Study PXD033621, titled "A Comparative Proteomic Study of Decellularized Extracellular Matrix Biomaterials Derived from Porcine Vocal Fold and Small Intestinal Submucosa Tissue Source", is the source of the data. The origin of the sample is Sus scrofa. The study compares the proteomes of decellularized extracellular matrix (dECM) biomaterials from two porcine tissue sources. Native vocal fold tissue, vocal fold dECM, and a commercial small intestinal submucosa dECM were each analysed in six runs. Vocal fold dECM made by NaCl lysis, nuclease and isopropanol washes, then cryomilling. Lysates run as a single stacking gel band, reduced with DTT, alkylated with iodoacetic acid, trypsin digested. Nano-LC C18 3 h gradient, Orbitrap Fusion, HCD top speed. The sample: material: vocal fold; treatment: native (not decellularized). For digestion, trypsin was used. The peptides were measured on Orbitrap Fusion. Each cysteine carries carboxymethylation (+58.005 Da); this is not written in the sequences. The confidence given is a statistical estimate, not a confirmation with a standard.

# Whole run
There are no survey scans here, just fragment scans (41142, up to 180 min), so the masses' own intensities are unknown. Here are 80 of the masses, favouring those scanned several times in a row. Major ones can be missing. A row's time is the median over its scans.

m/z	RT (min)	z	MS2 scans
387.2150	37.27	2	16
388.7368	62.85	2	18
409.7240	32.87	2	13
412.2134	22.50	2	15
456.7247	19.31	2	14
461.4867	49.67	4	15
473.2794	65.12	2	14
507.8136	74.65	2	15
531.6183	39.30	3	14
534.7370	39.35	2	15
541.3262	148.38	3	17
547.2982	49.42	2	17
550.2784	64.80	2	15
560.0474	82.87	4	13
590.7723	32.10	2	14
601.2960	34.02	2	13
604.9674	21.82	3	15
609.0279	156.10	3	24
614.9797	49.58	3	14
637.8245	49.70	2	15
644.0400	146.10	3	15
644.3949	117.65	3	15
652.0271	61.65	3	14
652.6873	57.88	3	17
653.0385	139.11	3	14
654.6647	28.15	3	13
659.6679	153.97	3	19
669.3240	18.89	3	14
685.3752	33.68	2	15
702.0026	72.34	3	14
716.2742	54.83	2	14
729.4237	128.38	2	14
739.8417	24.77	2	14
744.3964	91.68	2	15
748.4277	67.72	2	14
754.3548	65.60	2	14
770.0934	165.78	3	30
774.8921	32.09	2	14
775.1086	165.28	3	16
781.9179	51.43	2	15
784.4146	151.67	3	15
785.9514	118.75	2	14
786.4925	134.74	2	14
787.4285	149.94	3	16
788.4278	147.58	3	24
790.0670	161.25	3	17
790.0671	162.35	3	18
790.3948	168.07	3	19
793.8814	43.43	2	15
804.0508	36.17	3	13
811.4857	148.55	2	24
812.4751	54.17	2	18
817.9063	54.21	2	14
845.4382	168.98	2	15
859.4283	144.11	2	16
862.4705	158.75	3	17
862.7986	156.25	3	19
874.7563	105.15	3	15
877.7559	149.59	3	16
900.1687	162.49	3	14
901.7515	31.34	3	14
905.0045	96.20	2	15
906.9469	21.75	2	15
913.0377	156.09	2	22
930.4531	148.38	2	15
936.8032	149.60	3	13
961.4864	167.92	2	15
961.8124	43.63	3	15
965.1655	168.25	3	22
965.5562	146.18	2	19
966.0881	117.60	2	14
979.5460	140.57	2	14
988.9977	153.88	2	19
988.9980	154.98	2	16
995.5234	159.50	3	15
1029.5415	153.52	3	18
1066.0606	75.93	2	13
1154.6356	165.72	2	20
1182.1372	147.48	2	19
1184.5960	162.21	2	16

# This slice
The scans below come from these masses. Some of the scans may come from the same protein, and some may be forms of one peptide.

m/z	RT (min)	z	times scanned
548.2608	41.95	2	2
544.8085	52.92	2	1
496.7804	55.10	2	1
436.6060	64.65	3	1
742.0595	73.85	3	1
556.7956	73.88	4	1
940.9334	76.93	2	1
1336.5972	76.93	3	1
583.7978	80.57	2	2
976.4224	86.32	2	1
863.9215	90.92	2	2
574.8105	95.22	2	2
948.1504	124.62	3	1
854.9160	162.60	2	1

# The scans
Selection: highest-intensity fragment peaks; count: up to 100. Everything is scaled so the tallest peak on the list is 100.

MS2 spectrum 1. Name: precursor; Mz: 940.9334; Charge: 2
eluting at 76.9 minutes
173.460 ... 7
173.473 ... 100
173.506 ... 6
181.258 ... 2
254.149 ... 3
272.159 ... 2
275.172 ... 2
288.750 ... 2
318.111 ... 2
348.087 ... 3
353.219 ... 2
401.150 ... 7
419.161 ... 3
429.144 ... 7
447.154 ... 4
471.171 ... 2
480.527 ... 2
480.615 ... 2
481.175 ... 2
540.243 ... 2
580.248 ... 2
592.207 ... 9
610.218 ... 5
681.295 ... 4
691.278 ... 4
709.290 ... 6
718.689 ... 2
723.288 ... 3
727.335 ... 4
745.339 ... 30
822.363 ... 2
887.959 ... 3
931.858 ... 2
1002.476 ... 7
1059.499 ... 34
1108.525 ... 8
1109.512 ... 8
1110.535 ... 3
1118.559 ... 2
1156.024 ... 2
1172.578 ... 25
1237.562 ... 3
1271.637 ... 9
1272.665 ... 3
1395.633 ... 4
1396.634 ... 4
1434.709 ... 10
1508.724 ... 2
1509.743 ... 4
Potential peptides:
* ECGVYVIGGSIPEEDAGK	90%
From: Omega-amidase NIT2 (NIT2, A0A4X1URT1)
Assigned peaks: 275.172 = y(3), 318.111 = internal CGV, 348.087 = b(3), 419.161 = a(4), 429.144 = b(4)-H2O, 447.154 = b(4), 471.171 = internal PEED, 481.175 = internal CGVY, 592.207 = b(5)-H2O, 610.218 = b(5), 681.295 = a(6), 691.278 = b(6)-H2O, 709.290 = b(6), 727.335 = y(7)-H2O, 745.339 = y(7), 822.363 = b(7), 1002.476 = y(10), 1059.499 = y(11), 1172.578 = y(12), 1271.637 = y(13), 1434.709 = y(14)

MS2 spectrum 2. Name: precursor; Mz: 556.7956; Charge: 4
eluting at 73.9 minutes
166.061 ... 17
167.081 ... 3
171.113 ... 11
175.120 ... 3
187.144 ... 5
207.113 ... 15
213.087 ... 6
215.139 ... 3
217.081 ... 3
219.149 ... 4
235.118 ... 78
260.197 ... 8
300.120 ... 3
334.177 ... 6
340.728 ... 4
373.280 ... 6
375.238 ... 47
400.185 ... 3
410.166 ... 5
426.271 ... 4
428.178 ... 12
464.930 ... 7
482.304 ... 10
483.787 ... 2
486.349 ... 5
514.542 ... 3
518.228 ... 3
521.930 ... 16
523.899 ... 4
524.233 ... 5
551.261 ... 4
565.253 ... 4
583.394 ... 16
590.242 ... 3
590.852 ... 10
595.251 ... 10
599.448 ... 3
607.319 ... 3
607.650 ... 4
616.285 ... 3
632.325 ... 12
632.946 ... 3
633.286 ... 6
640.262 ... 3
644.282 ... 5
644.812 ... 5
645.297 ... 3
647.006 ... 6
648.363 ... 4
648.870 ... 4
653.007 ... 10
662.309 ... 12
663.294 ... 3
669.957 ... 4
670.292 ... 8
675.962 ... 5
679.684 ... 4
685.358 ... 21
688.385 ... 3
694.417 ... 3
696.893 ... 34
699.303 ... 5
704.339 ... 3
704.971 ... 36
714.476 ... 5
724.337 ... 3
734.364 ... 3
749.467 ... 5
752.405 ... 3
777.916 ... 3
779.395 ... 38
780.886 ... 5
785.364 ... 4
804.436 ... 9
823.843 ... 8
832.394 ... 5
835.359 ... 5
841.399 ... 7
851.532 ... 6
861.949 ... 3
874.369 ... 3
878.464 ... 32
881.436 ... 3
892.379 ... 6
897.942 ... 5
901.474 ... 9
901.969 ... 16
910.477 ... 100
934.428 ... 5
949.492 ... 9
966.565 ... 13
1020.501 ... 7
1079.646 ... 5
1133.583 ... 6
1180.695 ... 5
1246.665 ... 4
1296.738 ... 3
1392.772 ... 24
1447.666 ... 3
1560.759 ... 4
Potential peptides:
* AVPHPDSQPDTIDHDLLLLK	99%
From: Complement factor D (CFD, P51779)
Assigned peaks: 171.113 = b(2), 187.144 = y(3) 2+, 260.197 = y(2), 300.120 = internal PDS, 373.280 = y(3), 426.271 = y(7) 2+, 428.178 = internal PDSQ, 464.930 = y(12) 3+, 483.787 = y(8) 2+, 590.852 = y(10) 2+, 599.448 = y(5), 607.319 = y(16) 3+, 607.650 = y(16) 3+ isotope, 648.363 = y(11) 2+, 648.870 = y(11) 2+ isotope, 653.007 = y(17) 3+, 685.358 = y(18) 3+, 696.893 = y(12) 2+, 704.339 = b(7), 714.476 = y(6), 752.405 = y(13)-NH3 2+, 804.436 = y(14) 2+, 832.394 = b(8), 851.532 = y(7), 861.949 = y(15) 2+, 901.474 = y(16)-H2O 2+, 901.969 = y(16)-NH3 2+, 910.477 = y(16) 2+, 966.565 = y(8), 1079.646 = y(9), 1180.695 = y(10), 1392.772 = y(12)

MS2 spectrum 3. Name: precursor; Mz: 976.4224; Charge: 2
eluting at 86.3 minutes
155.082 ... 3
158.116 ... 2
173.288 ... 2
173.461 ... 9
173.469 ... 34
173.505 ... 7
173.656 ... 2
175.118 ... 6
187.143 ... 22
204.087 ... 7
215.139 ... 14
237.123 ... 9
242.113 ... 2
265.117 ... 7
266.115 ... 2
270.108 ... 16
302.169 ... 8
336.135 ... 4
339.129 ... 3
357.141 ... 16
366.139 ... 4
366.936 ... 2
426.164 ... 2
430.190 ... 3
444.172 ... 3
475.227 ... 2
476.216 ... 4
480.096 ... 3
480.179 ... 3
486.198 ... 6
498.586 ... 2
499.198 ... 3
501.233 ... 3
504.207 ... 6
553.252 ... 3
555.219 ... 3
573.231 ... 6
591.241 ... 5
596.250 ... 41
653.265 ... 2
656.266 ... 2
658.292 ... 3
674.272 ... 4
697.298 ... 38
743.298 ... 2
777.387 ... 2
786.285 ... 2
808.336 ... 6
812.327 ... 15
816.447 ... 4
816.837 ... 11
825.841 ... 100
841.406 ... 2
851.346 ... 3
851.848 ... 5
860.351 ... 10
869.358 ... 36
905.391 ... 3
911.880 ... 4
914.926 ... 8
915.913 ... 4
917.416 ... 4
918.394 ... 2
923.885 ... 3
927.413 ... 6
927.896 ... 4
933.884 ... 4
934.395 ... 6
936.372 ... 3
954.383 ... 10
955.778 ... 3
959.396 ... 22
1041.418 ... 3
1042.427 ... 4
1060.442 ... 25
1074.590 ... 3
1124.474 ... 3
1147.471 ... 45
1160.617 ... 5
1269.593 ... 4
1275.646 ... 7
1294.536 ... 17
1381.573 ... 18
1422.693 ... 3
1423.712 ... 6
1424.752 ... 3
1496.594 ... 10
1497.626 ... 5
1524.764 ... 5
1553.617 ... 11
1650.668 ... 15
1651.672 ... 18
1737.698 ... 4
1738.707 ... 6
Potential peptides:
* TLSPGDSFSTFDTPYCR	99%
From: Omega-amidase NIT2 (NIT2, A0A4X1URT1)
Assigned peaks: 155.082 = internal PG, 175.118 = y(1), 187.143 = a(2), 215.139 = b(2), 242.113 = internal SPG, 270.108 = internal PGD, 302.169 = b(3), 336.135 = y(2), 357.141 = internal SPGD, 499.198 = y(3), 504.207 = internal PGDSF, 553.252 = b(6)-H2O, 591.241 = internal PGDSFS, 596.250 = y(4), 658.292 = b(7), 697.298 = y(5), 812.327 = y(6), 816.837 = y(14)-H2O 2+, 825.841 = y(14) 2+, 860.351 = y(15)-H2O 2+, 869.358 = y(15) 2+, 959.396 = y(7), 1042.427 = y(8)-H2O, 1060.442 = y(8), 1147.471 = y(9), 1294.536 = y(10), 1381.573 = y(11), 1496.594 = y(12), 1553.617 = y(13), 1650.668 = y(14), 1651.672 = y(14) isotope, 1737.698 = y(15), 1738.707 = y(15) isotope

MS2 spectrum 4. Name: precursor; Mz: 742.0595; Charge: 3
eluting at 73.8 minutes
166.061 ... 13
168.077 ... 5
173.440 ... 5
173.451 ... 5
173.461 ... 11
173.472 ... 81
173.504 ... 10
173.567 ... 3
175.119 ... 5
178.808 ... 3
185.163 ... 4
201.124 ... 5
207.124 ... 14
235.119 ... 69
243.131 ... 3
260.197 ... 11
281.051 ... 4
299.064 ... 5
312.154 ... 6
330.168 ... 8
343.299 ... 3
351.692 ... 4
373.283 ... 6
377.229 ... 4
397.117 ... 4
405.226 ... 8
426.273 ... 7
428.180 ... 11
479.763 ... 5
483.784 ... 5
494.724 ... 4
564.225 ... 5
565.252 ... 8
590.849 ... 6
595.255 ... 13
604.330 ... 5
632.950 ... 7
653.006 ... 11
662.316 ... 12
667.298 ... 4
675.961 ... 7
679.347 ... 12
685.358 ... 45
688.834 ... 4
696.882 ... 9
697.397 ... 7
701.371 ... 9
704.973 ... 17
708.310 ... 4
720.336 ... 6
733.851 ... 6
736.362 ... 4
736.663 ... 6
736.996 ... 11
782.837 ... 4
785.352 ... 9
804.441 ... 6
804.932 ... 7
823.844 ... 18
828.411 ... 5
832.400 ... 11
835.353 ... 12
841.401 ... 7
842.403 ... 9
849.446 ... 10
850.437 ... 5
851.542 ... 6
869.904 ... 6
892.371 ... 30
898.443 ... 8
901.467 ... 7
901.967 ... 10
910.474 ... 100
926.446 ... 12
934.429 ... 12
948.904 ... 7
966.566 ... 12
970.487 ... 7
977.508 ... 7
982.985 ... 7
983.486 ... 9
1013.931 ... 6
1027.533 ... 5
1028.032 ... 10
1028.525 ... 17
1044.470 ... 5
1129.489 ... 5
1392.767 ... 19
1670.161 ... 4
The same neutral mass as scan 2, in a different charge state and at about the same time. Shared peaks include that scan's y(8) 2+, y(10) 2+, y(12), y(12) 2+, y(14) 2+, y(16) 2+, y(17) 3+ and y(18) 3+.
Potential peptides:
* AVPHPDSQPDTIDHDLLLLK	99%
From: Complement factor D (CFD, P51779)
Assigned peaks: 260.197 = y(2), 312.154 = internal DTI-H2O, 330.168 = internal DTI, 373.283 = y(3), 377.229 = a(4), 405.226 = b(4), 426.273 = y(7) 2+, 428.180 = internal PDSQ, 483.784 = y(8) 2+, 590.849 = y(10) 2+, 653.006 = y(17) 3+, 685.358 = y(18) 3+, 696.882 = y(12) 2+, 804.441 = y(14) 2+, 832.400 = b(8), 851.542 = y(7), 869.904 = b(16) 2+, 901.467 = y(16)-H2O 2+, 901.967 = y(16)-NH3 2+, 910.474 = y(16) 2+, 926.446 = b(17) 2+, 966.566 = y(8), 970.487 = y(17)-NH3 2+, 982.985 = b(18) 2+, 983.486 = b(18) 2+ isotope, 1027.533 = y(18) 2+, 1028.032 = y(18) 2+ isotope, 1028.525 = y(18) 2+ 2nd isotope, 1044.470 = b(10), 1392.767 = y(12)

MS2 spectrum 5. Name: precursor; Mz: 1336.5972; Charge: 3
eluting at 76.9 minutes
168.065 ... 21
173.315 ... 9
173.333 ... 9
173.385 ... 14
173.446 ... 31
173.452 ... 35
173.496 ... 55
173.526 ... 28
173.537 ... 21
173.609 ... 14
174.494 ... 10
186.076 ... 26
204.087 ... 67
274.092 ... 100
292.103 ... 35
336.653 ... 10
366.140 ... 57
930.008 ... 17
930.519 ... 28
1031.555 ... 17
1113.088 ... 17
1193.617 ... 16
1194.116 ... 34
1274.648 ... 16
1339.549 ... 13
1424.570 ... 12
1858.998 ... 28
Potential peptides: unknown

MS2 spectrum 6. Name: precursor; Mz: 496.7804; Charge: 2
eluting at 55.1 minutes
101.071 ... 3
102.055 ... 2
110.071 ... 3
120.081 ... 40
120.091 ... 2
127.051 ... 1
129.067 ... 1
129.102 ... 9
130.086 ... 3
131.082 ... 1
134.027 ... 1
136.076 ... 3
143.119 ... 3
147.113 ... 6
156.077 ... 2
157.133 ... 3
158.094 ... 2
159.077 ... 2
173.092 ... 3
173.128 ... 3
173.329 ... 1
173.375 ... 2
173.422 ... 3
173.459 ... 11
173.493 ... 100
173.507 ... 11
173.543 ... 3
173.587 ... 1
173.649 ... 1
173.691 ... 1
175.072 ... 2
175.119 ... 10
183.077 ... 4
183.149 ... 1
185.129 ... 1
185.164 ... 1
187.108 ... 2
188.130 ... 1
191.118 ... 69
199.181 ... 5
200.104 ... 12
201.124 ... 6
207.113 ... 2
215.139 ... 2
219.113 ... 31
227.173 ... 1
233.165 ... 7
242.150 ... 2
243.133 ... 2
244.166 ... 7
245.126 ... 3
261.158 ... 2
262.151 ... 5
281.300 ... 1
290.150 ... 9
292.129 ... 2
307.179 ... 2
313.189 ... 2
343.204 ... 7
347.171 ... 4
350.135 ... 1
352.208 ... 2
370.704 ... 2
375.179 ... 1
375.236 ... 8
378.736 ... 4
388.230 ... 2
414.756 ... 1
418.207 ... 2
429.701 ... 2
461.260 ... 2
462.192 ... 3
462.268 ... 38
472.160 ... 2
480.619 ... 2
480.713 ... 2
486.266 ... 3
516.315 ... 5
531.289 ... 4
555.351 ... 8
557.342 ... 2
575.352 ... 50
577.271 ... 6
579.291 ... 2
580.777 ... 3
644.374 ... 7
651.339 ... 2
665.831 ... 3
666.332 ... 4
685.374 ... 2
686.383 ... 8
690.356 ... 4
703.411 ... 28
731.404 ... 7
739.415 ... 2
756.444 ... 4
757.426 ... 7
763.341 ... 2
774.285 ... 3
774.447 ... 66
Potential peptides:
* AFAQLSLSR	99%
From: Nicotinate phosphoribosyltransferase (A0A480KYX1)
Assigned peaks: 101.071 = imm Q, 120.081 = imm F, 158.094 = y(1)-NH3, 173.128 = internal LS-CO, 175.119 = y(1), 191.118 = a(2), 200.104 = internal AQ, 201.124 = internal LS, 219.113 = b(2), 242.150 = internal QL, 245.126 = y(2)-NH3, 262.151 = y(2), 290.150 = b(3), 313.189 = internal AQL, 343.204 = y(6)-H2O 2+, 347.171 = internal FAQ, 352.208 = y(6) 2+, 375.236 = y(3), 418.207 = b(4), 461.260 = y(8) 2+, 462.268 = y(4), 531.289 = b(5), 557.342 = y(5)-H2O, 575.352 = y(5), 686.383 = y(6)-NH3, 703.411 = y(6), 731.404 = b(7), 756.444 = y(7)-H2O, 757.426 = y(7)-NH3, 774.447 = y(7)

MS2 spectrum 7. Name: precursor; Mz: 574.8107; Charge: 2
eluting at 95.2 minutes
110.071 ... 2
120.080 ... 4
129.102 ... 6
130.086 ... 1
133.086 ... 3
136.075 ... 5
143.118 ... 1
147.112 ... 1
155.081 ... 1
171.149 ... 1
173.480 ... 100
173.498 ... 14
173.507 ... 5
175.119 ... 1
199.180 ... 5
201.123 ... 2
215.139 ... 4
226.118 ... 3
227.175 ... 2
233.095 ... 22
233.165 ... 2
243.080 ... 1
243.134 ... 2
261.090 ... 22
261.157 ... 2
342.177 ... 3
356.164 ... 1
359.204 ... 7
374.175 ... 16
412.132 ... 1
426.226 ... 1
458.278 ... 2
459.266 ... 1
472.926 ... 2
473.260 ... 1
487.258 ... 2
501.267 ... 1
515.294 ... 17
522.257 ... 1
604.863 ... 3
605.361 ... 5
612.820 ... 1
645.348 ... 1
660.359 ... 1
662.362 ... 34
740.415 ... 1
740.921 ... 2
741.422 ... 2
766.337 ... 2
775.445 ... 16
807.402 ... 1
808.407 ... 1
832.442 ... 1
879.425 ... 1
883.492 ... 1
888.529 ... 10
Potential peptides:
* CVLIFGVPSR	99%
From: Delta-aminolevulinic acid dehydratase (A0A4X1V2V7)
Assigned peaks: 120.080 = imm F, 175.119 = y(1), 199.180 = internal LI-CO, 227.175 = internal LI, 233.095 = a(2), 233.165 = internal IF-CO, 243.080 = b(2)-H2O, 261.090 = b(2), 261.157 = internal IF, 342.177 = y(3)-NH3, 356.164 = b(3)-H2O, 359.204 = y(3), 374.175 = b(3), 459.266 = a(4), 487.258 = b(4), 515.294 = y(5), 662.362 = y(6), 775.445 = y(7), 888.529 = y(8)

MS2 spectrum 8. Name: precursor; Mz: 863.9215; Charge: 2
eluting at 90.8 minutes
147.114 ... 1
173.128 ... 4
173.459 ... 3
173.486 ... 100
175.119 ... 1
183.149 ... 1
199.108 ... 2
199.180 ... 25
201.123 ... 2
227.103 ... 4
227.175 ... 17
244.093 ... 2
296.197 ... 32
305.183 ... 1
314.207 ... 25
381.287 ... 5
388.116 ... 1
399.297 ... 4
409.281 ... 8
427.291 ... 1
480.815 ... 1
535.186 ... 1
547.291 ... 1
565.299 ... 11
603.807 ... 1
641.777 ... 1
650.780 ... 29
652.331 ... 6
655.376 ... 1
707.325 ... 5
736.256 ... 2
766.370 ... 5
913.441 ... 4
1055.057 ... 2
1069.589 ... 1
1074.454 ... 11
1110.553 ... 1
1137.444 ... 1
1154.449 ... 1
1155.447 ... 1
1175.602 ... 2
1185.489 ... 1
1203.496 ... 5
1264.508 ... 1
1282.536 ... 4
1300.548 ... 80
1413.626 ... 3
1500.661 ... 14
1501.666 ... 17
Potential peptides:
* IISLPECFNSPYGTK	99%
From: Omega-amidase NIT2 (NIT2, A0A4X1URT1)
Assigned peaks: 147.114 = y(1), 173.128 = internal IS-CO, 199.108 = internal PE-CO, 199.180 = a(2), 201.123 = internal IS, 227.103 = internal PE, 227.175 = b(2), 296.197 = b(3)-H2O, 305.183 = y(3), 314.207 = b(3), 388.116 = internal PEC, 399.297 = a(4), 409.281 = b(4)-H2O, 427.291 = b(4), 535.186 = internal PECF, 547.291 = y(5)-H2O, 565.299 = y(5), 641.777 = y(11)-H2O 2+, 650.780 = y(11) 2+, 652.331 = y(6), 707.325 = y(12) 2+, 736.256 = internal PECFNS, 766.370 = y(7), 913.441 = y(8), 1074.454 = y(9), 1185.489 = y(10)-H2O, 1203.496 = y(10), 1282.536 = y(11)-H2O, 1300.548 = y(11), 1413.626 = y(12), 1500.661 = y(13), 1501.666 = y(13) isotope

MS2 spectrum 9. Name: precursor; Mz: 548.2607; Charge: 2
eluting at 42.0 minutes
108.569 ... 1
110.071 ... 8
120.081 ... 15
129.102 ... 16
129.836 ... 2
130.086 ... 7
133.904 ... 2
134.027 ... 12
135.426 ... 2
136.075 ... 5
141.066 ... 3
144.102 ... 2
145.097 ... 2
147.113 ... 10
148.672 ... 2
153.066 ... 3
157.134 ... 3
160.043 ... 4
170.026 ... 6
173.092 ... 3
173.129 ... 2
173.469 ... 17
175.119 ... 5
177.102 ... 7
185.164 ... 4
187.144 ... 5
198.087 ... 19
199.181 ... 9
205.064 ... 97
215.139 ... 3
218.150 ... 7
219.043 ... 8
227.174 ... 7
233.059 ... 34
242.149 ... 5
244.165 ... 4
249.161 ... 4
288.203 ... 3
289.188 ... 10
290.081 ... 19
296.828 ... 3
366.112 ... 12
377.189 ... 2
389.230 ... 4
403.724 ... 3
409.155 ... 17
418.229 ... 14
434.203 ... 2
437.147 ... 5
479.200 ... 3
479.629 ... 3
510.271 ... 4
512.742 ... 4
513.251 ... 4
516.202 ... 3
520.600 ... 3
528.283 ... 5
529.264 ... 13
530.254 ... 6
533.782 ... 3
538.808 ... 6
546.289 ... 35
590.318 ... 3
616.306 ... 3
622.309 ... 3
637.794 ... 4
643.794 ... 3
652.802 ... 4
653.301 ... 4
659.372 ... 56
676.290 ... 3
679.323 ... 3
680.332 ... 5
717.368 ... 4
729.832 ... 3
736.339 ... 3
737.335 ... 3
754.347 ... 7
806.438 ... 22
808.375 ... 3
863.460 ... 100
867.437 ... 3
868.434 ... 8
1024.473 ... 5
Potential peptides:
* ACGFIQEAAK	99%
From: Omega-amidase NIT2 (NIT2, A0A4X1URT1)
Assigned peaks: 120.081 = imm F, 129.102 = y(1)-H2O, 130.086 = y(1)-NH3, 147.113 = y(1), 205.064 = a(2), 218.150 = y(2), 219.043 = internal CG, 233.059 = b(2), 242.149 = internal IQ, 289.188 = y(3), 290.081 = b(3), 366.112 = internal CGF, 403.724 = y(7) 2+, 409.155 = a(4), 418.229 = y(4), 437.147 = b(4), 512.742 = y(9) 2+, 528.283 = y(5)-H2O, 529.264 = y(5)-NH3, 546.289 = y(5), 659.372 = y(6), 806.438 = y(7), 863.460 = y(8), 1024.473 = y(9)

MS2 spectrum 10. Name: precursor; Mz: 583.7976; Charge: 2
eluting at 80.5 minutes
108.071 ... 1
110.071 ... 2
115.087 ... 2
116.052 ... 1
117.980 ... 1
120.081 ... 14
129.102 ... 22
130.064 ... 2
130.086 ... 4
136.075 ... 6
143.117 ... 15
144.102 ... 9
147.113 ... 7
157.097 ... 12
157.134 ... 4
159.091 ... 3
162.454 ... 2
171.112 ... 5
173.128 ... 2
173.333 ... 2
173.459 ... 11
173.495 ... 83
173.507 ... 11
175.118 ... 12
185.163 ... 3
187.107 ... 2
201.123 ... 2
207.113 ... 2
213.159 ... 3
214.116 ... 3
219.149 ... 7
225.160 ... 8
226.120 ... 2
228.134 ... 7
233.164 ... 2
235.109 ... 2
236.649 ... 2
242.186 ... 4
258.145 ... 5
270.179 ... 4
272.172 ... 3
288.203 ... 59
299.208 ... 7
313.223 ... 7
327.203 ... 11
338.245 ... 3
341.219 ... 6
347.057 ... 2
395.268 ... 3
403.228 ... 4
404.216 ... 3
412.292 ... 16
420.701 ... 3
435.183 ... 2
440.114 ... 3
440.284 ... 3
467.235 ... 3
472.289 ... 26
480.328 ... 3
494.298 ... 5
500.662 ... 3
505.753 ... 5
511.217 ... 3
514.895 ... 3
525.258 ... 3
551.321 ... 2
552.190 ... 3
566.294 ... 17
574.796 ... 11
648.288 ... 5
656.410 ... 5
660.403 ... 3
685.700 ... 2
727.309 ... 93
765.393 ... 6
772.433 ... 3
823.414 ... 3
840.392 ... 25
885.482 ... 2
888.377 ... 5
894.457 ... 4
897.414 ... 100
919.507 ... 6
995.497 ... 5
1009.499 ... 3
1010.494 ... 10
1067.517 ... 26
Potential peptides:
* VGLGICYDIR	99%
From: Omega-amidase NIT2 (NIT2, A0A4X1URT1)
Assigned peaks: 129.102 = a(2), 136.075 = imm Y, 143.117 = internal GL-CO, 157.097 = b(2), 171.112 = internal GL, 175.118 = y(1), 228.134 = internal GLG, 242.186 = a(3), 270.179 = b(3), 288.203 = y(2), 299.208 = a(4), 327.203 = b(4), 341.219 = internal GLGI, 403.228 = y(3), 412.292 = a(5), 420.701 = y(6) 2+, 440.114 = internal CYD, 440.284 = b(5), 505.753 = y(8) 2+, 525.258 = y(9)-H2O 2+, 566.294 = y(4), 574.796 = precursor-H2O 2+, 727.309 = y(5), 840.392 = y(6), 897.414 = y(7), 1010.494 = y(8), 1067.517 = y(9)

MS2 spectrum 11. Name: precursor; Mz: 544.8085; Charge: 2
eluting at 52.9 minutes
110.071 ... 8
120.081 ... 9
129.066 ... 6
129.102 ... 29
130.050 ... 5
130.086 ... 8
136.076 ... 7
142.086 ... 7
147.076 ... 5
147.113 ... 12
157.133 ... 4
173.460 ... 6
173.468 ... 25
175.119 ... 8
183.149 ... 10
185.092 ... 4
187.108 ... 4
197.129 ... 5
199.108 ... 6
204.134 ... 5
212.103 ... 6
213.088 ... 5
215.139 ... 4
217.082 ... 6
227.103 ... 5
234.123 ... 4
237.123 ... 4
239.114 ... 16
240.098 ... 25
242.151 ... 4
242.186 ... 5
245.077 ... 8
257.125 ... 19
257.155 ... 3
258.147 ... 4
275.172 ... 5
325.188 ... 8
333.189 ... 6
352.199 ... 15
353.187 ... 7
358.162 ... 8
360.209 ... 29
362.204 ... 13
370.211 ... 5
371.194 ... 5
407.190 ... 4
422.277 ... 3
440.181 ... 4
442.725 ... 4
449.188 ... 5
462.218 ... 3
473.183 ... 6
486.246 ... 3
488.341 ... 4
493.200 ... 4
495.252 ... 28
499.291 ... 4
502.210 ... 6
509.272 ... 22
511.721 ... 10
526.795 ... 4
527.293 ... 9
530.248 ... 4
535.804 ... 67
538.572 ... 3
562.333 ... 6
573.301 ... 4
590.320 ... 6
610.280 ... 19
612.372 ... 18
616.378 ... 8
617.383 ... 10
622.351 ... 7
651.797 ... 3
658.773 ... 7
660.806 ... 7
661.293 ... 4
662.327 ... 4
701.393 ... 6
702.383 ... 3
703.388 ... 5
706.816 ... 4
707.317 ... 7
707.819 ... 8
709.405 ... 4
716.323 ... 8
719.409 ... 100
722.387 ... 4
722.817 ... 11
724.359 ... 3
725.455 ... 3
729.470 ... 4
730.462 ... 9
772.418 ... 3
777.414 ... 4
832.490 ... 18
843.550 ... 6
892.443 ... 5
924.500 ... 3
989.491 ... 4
Potential peptides:
* QQIPIFSQK	99%
From: Omega-amidase NIT2 (NIT2, A0A4X1URT1)
Assigned peaks: 120.081 = imm F, 129.102 = y(1)-H2O, 130.086 = y(1)-NH3, 147.113 = y(1), 239.114 = b(2)-H2O, 240.098 = b(2)-NH3, 242.151 = internal QI, 257.125 = b(2), 258.147 = y(2)-NH3, 275.172 = y(2), 352.199 = b(3)-H2O, 360.209 = y(6) 2+, 362.204 = y(3), 370.211 = b(3), 509.272 = y(4), 535.804 = precursor-H2O 2+, 562.333 = b(5)-H2O, 573.301 = internal PIFSQ, 622.351 = y(5), 701.393 = y(6)-H2O, 702.383 = y(6)-NH3, 709.405 = b(6)-H2O, 719.409 = y(6), 832.490 = y(7), 924.500 = b(8)-H2O

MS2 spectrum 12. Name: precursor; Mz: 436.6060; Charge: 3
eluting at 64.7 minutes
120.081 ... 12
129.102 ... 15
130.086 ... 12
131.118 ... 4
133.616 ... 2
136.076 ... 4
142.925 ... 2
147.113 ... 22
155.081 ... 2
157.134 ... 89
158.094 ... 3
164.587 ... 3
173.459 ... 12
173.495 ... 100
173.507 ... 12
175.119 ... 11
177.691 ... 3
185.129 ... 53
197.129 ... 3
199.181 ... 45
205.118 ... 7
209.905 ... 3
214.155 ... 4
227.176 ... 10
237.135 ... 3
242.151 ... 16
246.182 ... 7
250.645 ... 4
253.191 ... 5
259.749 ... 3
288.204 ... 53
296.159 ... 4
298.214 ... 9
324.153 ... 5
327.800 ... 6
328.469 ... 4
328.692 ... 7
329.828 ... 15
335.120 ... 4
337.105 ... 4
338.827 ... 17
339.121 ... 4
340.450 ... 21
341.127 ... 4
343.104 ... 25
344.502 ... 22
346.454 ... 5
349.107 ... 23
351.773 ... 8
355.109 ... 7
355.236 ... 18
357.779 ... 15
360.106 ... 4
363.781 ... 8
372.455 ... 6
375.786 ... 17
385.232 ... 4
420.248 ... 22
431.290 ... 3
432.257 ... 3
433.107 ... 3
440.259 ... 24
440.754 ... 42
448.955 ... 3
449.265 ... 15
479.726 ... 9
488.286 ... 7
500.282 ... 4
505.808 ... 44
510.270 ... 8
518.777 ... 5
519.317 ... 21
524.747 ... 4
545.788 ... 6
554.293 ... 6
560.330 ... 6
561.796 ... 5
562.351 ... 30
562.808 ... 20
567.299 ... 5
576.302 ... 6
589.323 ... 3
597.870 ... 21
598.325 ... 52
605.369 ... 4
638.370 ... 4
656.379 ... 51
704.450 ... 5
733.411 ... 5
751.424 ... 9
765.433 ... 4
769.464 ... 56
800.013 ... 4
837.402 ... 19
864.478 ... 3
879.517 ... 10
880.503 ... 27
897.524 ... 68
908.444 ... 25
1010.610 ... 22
Potential peptides:
* LALIQLHVSSVK	99%
From: Omega-amidase NIT2 (NIT2, A0A4X1URT1)
Assigned peaks: 129.102 = y(1)-H2O, 130.086 = y(1)-NH3, 147.113 = y(1), 157.134 = a(2), 185.129 = b(2), 199.181 = internal LI-CO, 214.155 = internal IQ-CO, 227.176 = internal LI, 237.135 = internal HV, 242.151 = internal IQ, 246.182 = y(2), 298.214 = b(3), 328.692 = y(6) 2+, 355.236 = internal LIQ, 385.232 = y(7) 2+, 420.248 = y(4), 440.259 = y(8)-H2O 2+, 440.754 = y(8)-NH3 2+, 449.265 = y(8) 2+, 505.808 = y(9) 2+, 519.317 = y(5), 562.351 = y(10) 2+, 597.870 = y(11) 2+, 638.370 = y(6)-H2O, 656.379 = y(6), 769.464 = y(7), 879.517 = y(8)-H2O, 880.503 = y(8)-NH3, 897.524 = y(8), 1010.610 = y(9)

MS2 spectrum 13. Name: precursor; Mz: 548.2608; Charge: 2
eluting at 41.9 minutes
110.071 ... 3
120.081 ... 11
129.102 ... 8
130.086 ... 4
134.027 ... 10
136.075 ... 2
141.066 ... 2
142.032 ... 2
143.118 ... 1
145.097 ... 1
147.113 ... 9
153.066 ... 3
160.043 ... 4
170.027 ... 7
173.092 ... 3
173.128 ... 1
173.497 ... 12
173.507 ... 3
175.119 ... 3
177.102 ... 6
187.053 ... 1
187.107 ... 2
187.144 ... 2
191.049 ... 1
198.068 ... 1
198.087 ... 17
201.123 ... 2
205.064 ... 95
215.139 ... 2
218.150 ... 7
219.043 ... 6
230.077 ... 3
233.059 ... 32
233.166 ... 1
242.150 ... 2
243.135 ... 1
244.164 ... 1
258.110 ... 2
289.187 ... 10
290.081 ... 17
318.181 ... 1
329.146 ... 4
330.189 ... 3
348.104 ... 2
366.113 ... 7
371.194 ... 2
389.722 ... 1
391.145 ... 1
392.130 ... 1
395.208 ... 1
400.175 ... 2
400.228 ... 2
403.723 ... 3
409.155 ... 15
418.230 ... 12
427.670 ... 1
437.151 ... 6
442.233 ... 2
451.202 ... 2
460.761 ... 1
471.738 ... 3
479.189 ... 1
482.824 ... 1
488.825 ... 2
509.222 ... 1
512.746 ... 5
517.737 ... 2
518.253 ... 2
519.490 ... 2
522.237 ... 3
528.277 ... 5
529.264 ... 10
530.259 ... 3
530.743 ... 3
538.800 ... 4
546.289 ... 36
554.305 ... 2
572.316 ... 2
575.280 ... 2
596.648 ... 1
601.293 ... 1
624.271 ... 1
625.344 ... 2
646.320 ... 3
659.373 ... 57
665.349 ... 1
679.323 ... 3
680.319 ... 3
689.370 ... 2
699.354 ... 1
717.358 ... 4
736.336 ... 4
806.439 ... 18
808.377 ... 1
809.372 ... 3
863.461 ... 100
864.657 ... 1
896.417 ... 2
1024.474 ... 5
Same precursor as scan 9 and at about the same time. The peaks in common include scan 9's y(4), y(5), y(6), y(7), y(7) 2+, y(8), y(9) and y(9) 2+.
Potential peptides:
* ACGFIQEAAK	99%
From: Omega-amidase NIT2 (NIT2, A0A4X1URT1)
Assigned peaks: 120.081 = imm F, 129.102 = y(1)-H2O, 130.086 = y(1)-NH3, 147.113 = y(1), 191.049 = internal CG-CO, 201.123 = y(2)-NH3, 205.064 = a(2), 218.150 = y(2), 219.043 = internal CG, 233.059 = b(2), 242.150 = internal IQ, 258.110 = internal QE, 289.187 = y(3), 290.081 = b(3), 318.181 = internal GFI, 329.146 = internal QEA, 330.189 = y(6) 2+, 366.113 = internal CGF, 371.194 = internal IQE, 395.208 = y(7)-NH3 2+, 403.723 = y(7) 2+, 409.155 = a(4), 418.230 = y(4), 437.151 = b(4), 442.233 = internal IQEA, 512.746 = y(9) 2+, 528.277 = y(5)-H2O, 529.264 = y(5)-NH3, 546.289 = y(5), 659.373 = y(6), 806.439 = y(7), 863.461 = y(8), 1024.474 = y(9)

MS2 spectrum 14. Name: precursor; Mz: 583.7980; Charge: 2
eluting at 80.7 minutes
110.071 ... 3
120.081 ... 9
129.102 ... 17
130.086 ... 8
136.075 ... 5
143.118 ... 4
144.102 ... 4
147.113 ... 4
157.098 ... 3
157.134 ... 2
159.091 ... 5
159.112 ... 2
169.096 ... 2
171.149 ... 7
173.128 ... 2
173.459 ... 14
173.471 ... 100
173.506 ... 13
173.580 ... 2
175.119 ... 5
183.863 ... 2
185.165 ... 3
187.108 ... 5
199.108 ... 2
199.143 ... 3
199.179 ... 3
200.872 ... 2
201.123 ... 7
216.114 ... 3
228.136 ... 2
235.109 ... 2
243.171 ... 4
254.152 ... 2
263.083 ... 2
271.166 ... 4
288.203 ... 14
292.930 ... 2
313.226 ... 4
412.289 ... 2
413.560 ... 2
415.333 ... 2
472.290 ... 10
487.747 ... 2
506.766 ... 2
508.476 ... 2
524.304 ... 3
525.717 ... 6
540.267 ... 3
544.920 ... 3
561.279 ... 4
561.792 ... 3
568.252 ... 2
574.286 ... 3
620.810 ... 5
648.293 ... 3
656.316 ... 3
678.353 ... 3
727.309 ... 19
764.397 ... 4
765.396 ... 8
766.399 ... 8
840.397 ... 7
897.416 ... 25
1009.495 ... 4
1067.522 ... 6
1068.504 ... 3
Same precursor as scan 10 and at about the same time. The peaks in common include that scan's b(2), y(1), y(2), y(5), y(6), y(7) and y(9).
Potential peptides:
* VGLGICYDIR	99%
From: Omega-amidase NIT2 (NIT2, A0A4X1URT1)
Assigned peaks: 129.102 = a(2), 136.075 = imm Y, 157.098 = b(2), 175.119 = y(1), 228.136 = internal GLG, 288.203 = y(2), 727.309 = y(5), 840.397 = y(6), 897.416 = y(7), 1067.522 = y(9)

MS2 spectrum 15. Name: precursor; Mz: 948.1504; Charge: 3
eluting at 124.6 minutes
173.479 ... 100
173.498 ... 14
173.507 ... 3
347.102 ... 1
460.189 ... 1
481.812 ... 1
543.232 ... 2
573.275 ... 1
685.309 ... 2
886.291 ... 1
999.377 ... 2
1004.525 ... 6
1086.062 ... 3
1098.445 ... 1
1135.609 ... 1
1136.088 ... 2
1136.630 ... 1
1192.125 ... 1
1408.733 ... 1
Potential peptides:
* GCQLLVYPGAFNLTTGPAHWELLQR	90%
From: Omega-amidase NIT2 (NIT2, A0A4X1URT1)
Assigned peaks: 347.102 = b(3), 460.189 = b(4), 573.275 = b(5), 1004.525 = y(18) 2+, 1086.062 = y(19) 2+, 1135.609 = y(20) 2+, 1192.125 = y(21) 2+, 1408.733 = y(12)

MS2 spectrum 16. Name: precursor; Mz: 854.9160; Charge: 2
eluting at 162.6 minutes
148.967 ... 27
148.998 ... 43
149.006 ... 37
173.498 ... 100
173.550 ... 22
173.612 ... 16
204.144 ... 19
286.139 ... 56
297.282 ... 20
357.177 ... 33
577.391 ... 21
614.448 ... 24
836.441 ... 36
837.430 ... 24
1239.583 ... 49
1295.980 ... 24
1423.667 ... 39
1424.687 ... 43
Potential peptides:
* DAVALCELFNWLEK	90%
From: Xaa-Pro aminopeptidase 1 (XPNPEP1, A0A8D1QA70)
Assigned peaks: 286.139 = b(3), 357.177 = b(4), 836.441 = y(6), 1239.583 = y(9), 1423.667 = y(11)

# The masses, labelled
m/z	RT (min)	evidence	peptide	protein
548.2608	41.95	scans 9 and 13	ACGFIQEAAK	NIT2
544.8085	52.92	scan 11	QQIPIFSQK	NIT2
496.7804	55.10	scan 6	AFAQLSLSR	Nicotinate phosphoribosyltransferase (A0A480KYX1)
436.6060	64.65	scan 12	LALIQLHVSSVK	NIT2
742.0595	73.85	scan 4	AVPHPDSQPDTIDHDLLLLK	CFD
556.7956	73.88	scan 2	AVPHPDSQPDTIDHDLLLLK	CFD
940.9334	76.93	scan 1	ECGVYVIGGSIPEEDAGK	NIT2
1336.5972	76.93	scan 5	unassigned	-
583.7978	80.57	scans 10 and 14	VGLGICYDIR	NIT2
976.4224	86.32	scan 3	TLSPGDSFSTFDTPYCR	NIT2
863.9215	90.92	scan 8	IISLPECFNSPYGTK	NIT2
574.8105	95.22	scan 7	CVLIFGVPSR	Delta-aminolevulinic acid dehydratase (A0A4X1V2V7)
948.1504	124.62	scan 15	GCQLLVYPGAFNLTTGPAHWELLQR	NIT2
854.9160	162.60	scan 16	DAVALCELFNWLEK	XPNPEP1

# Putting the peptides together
- Scans 1, 3, 8, 9, 10, 11, 12, 13, 14 and 15: 8 peptides of Omega-amidase NIT2 (NIT2, A0A4X1URT1). These scans cover residues 8-19, 26-35, 40-54, 77-94, 133-159, 171-195 and 258-266 of its 278 residues.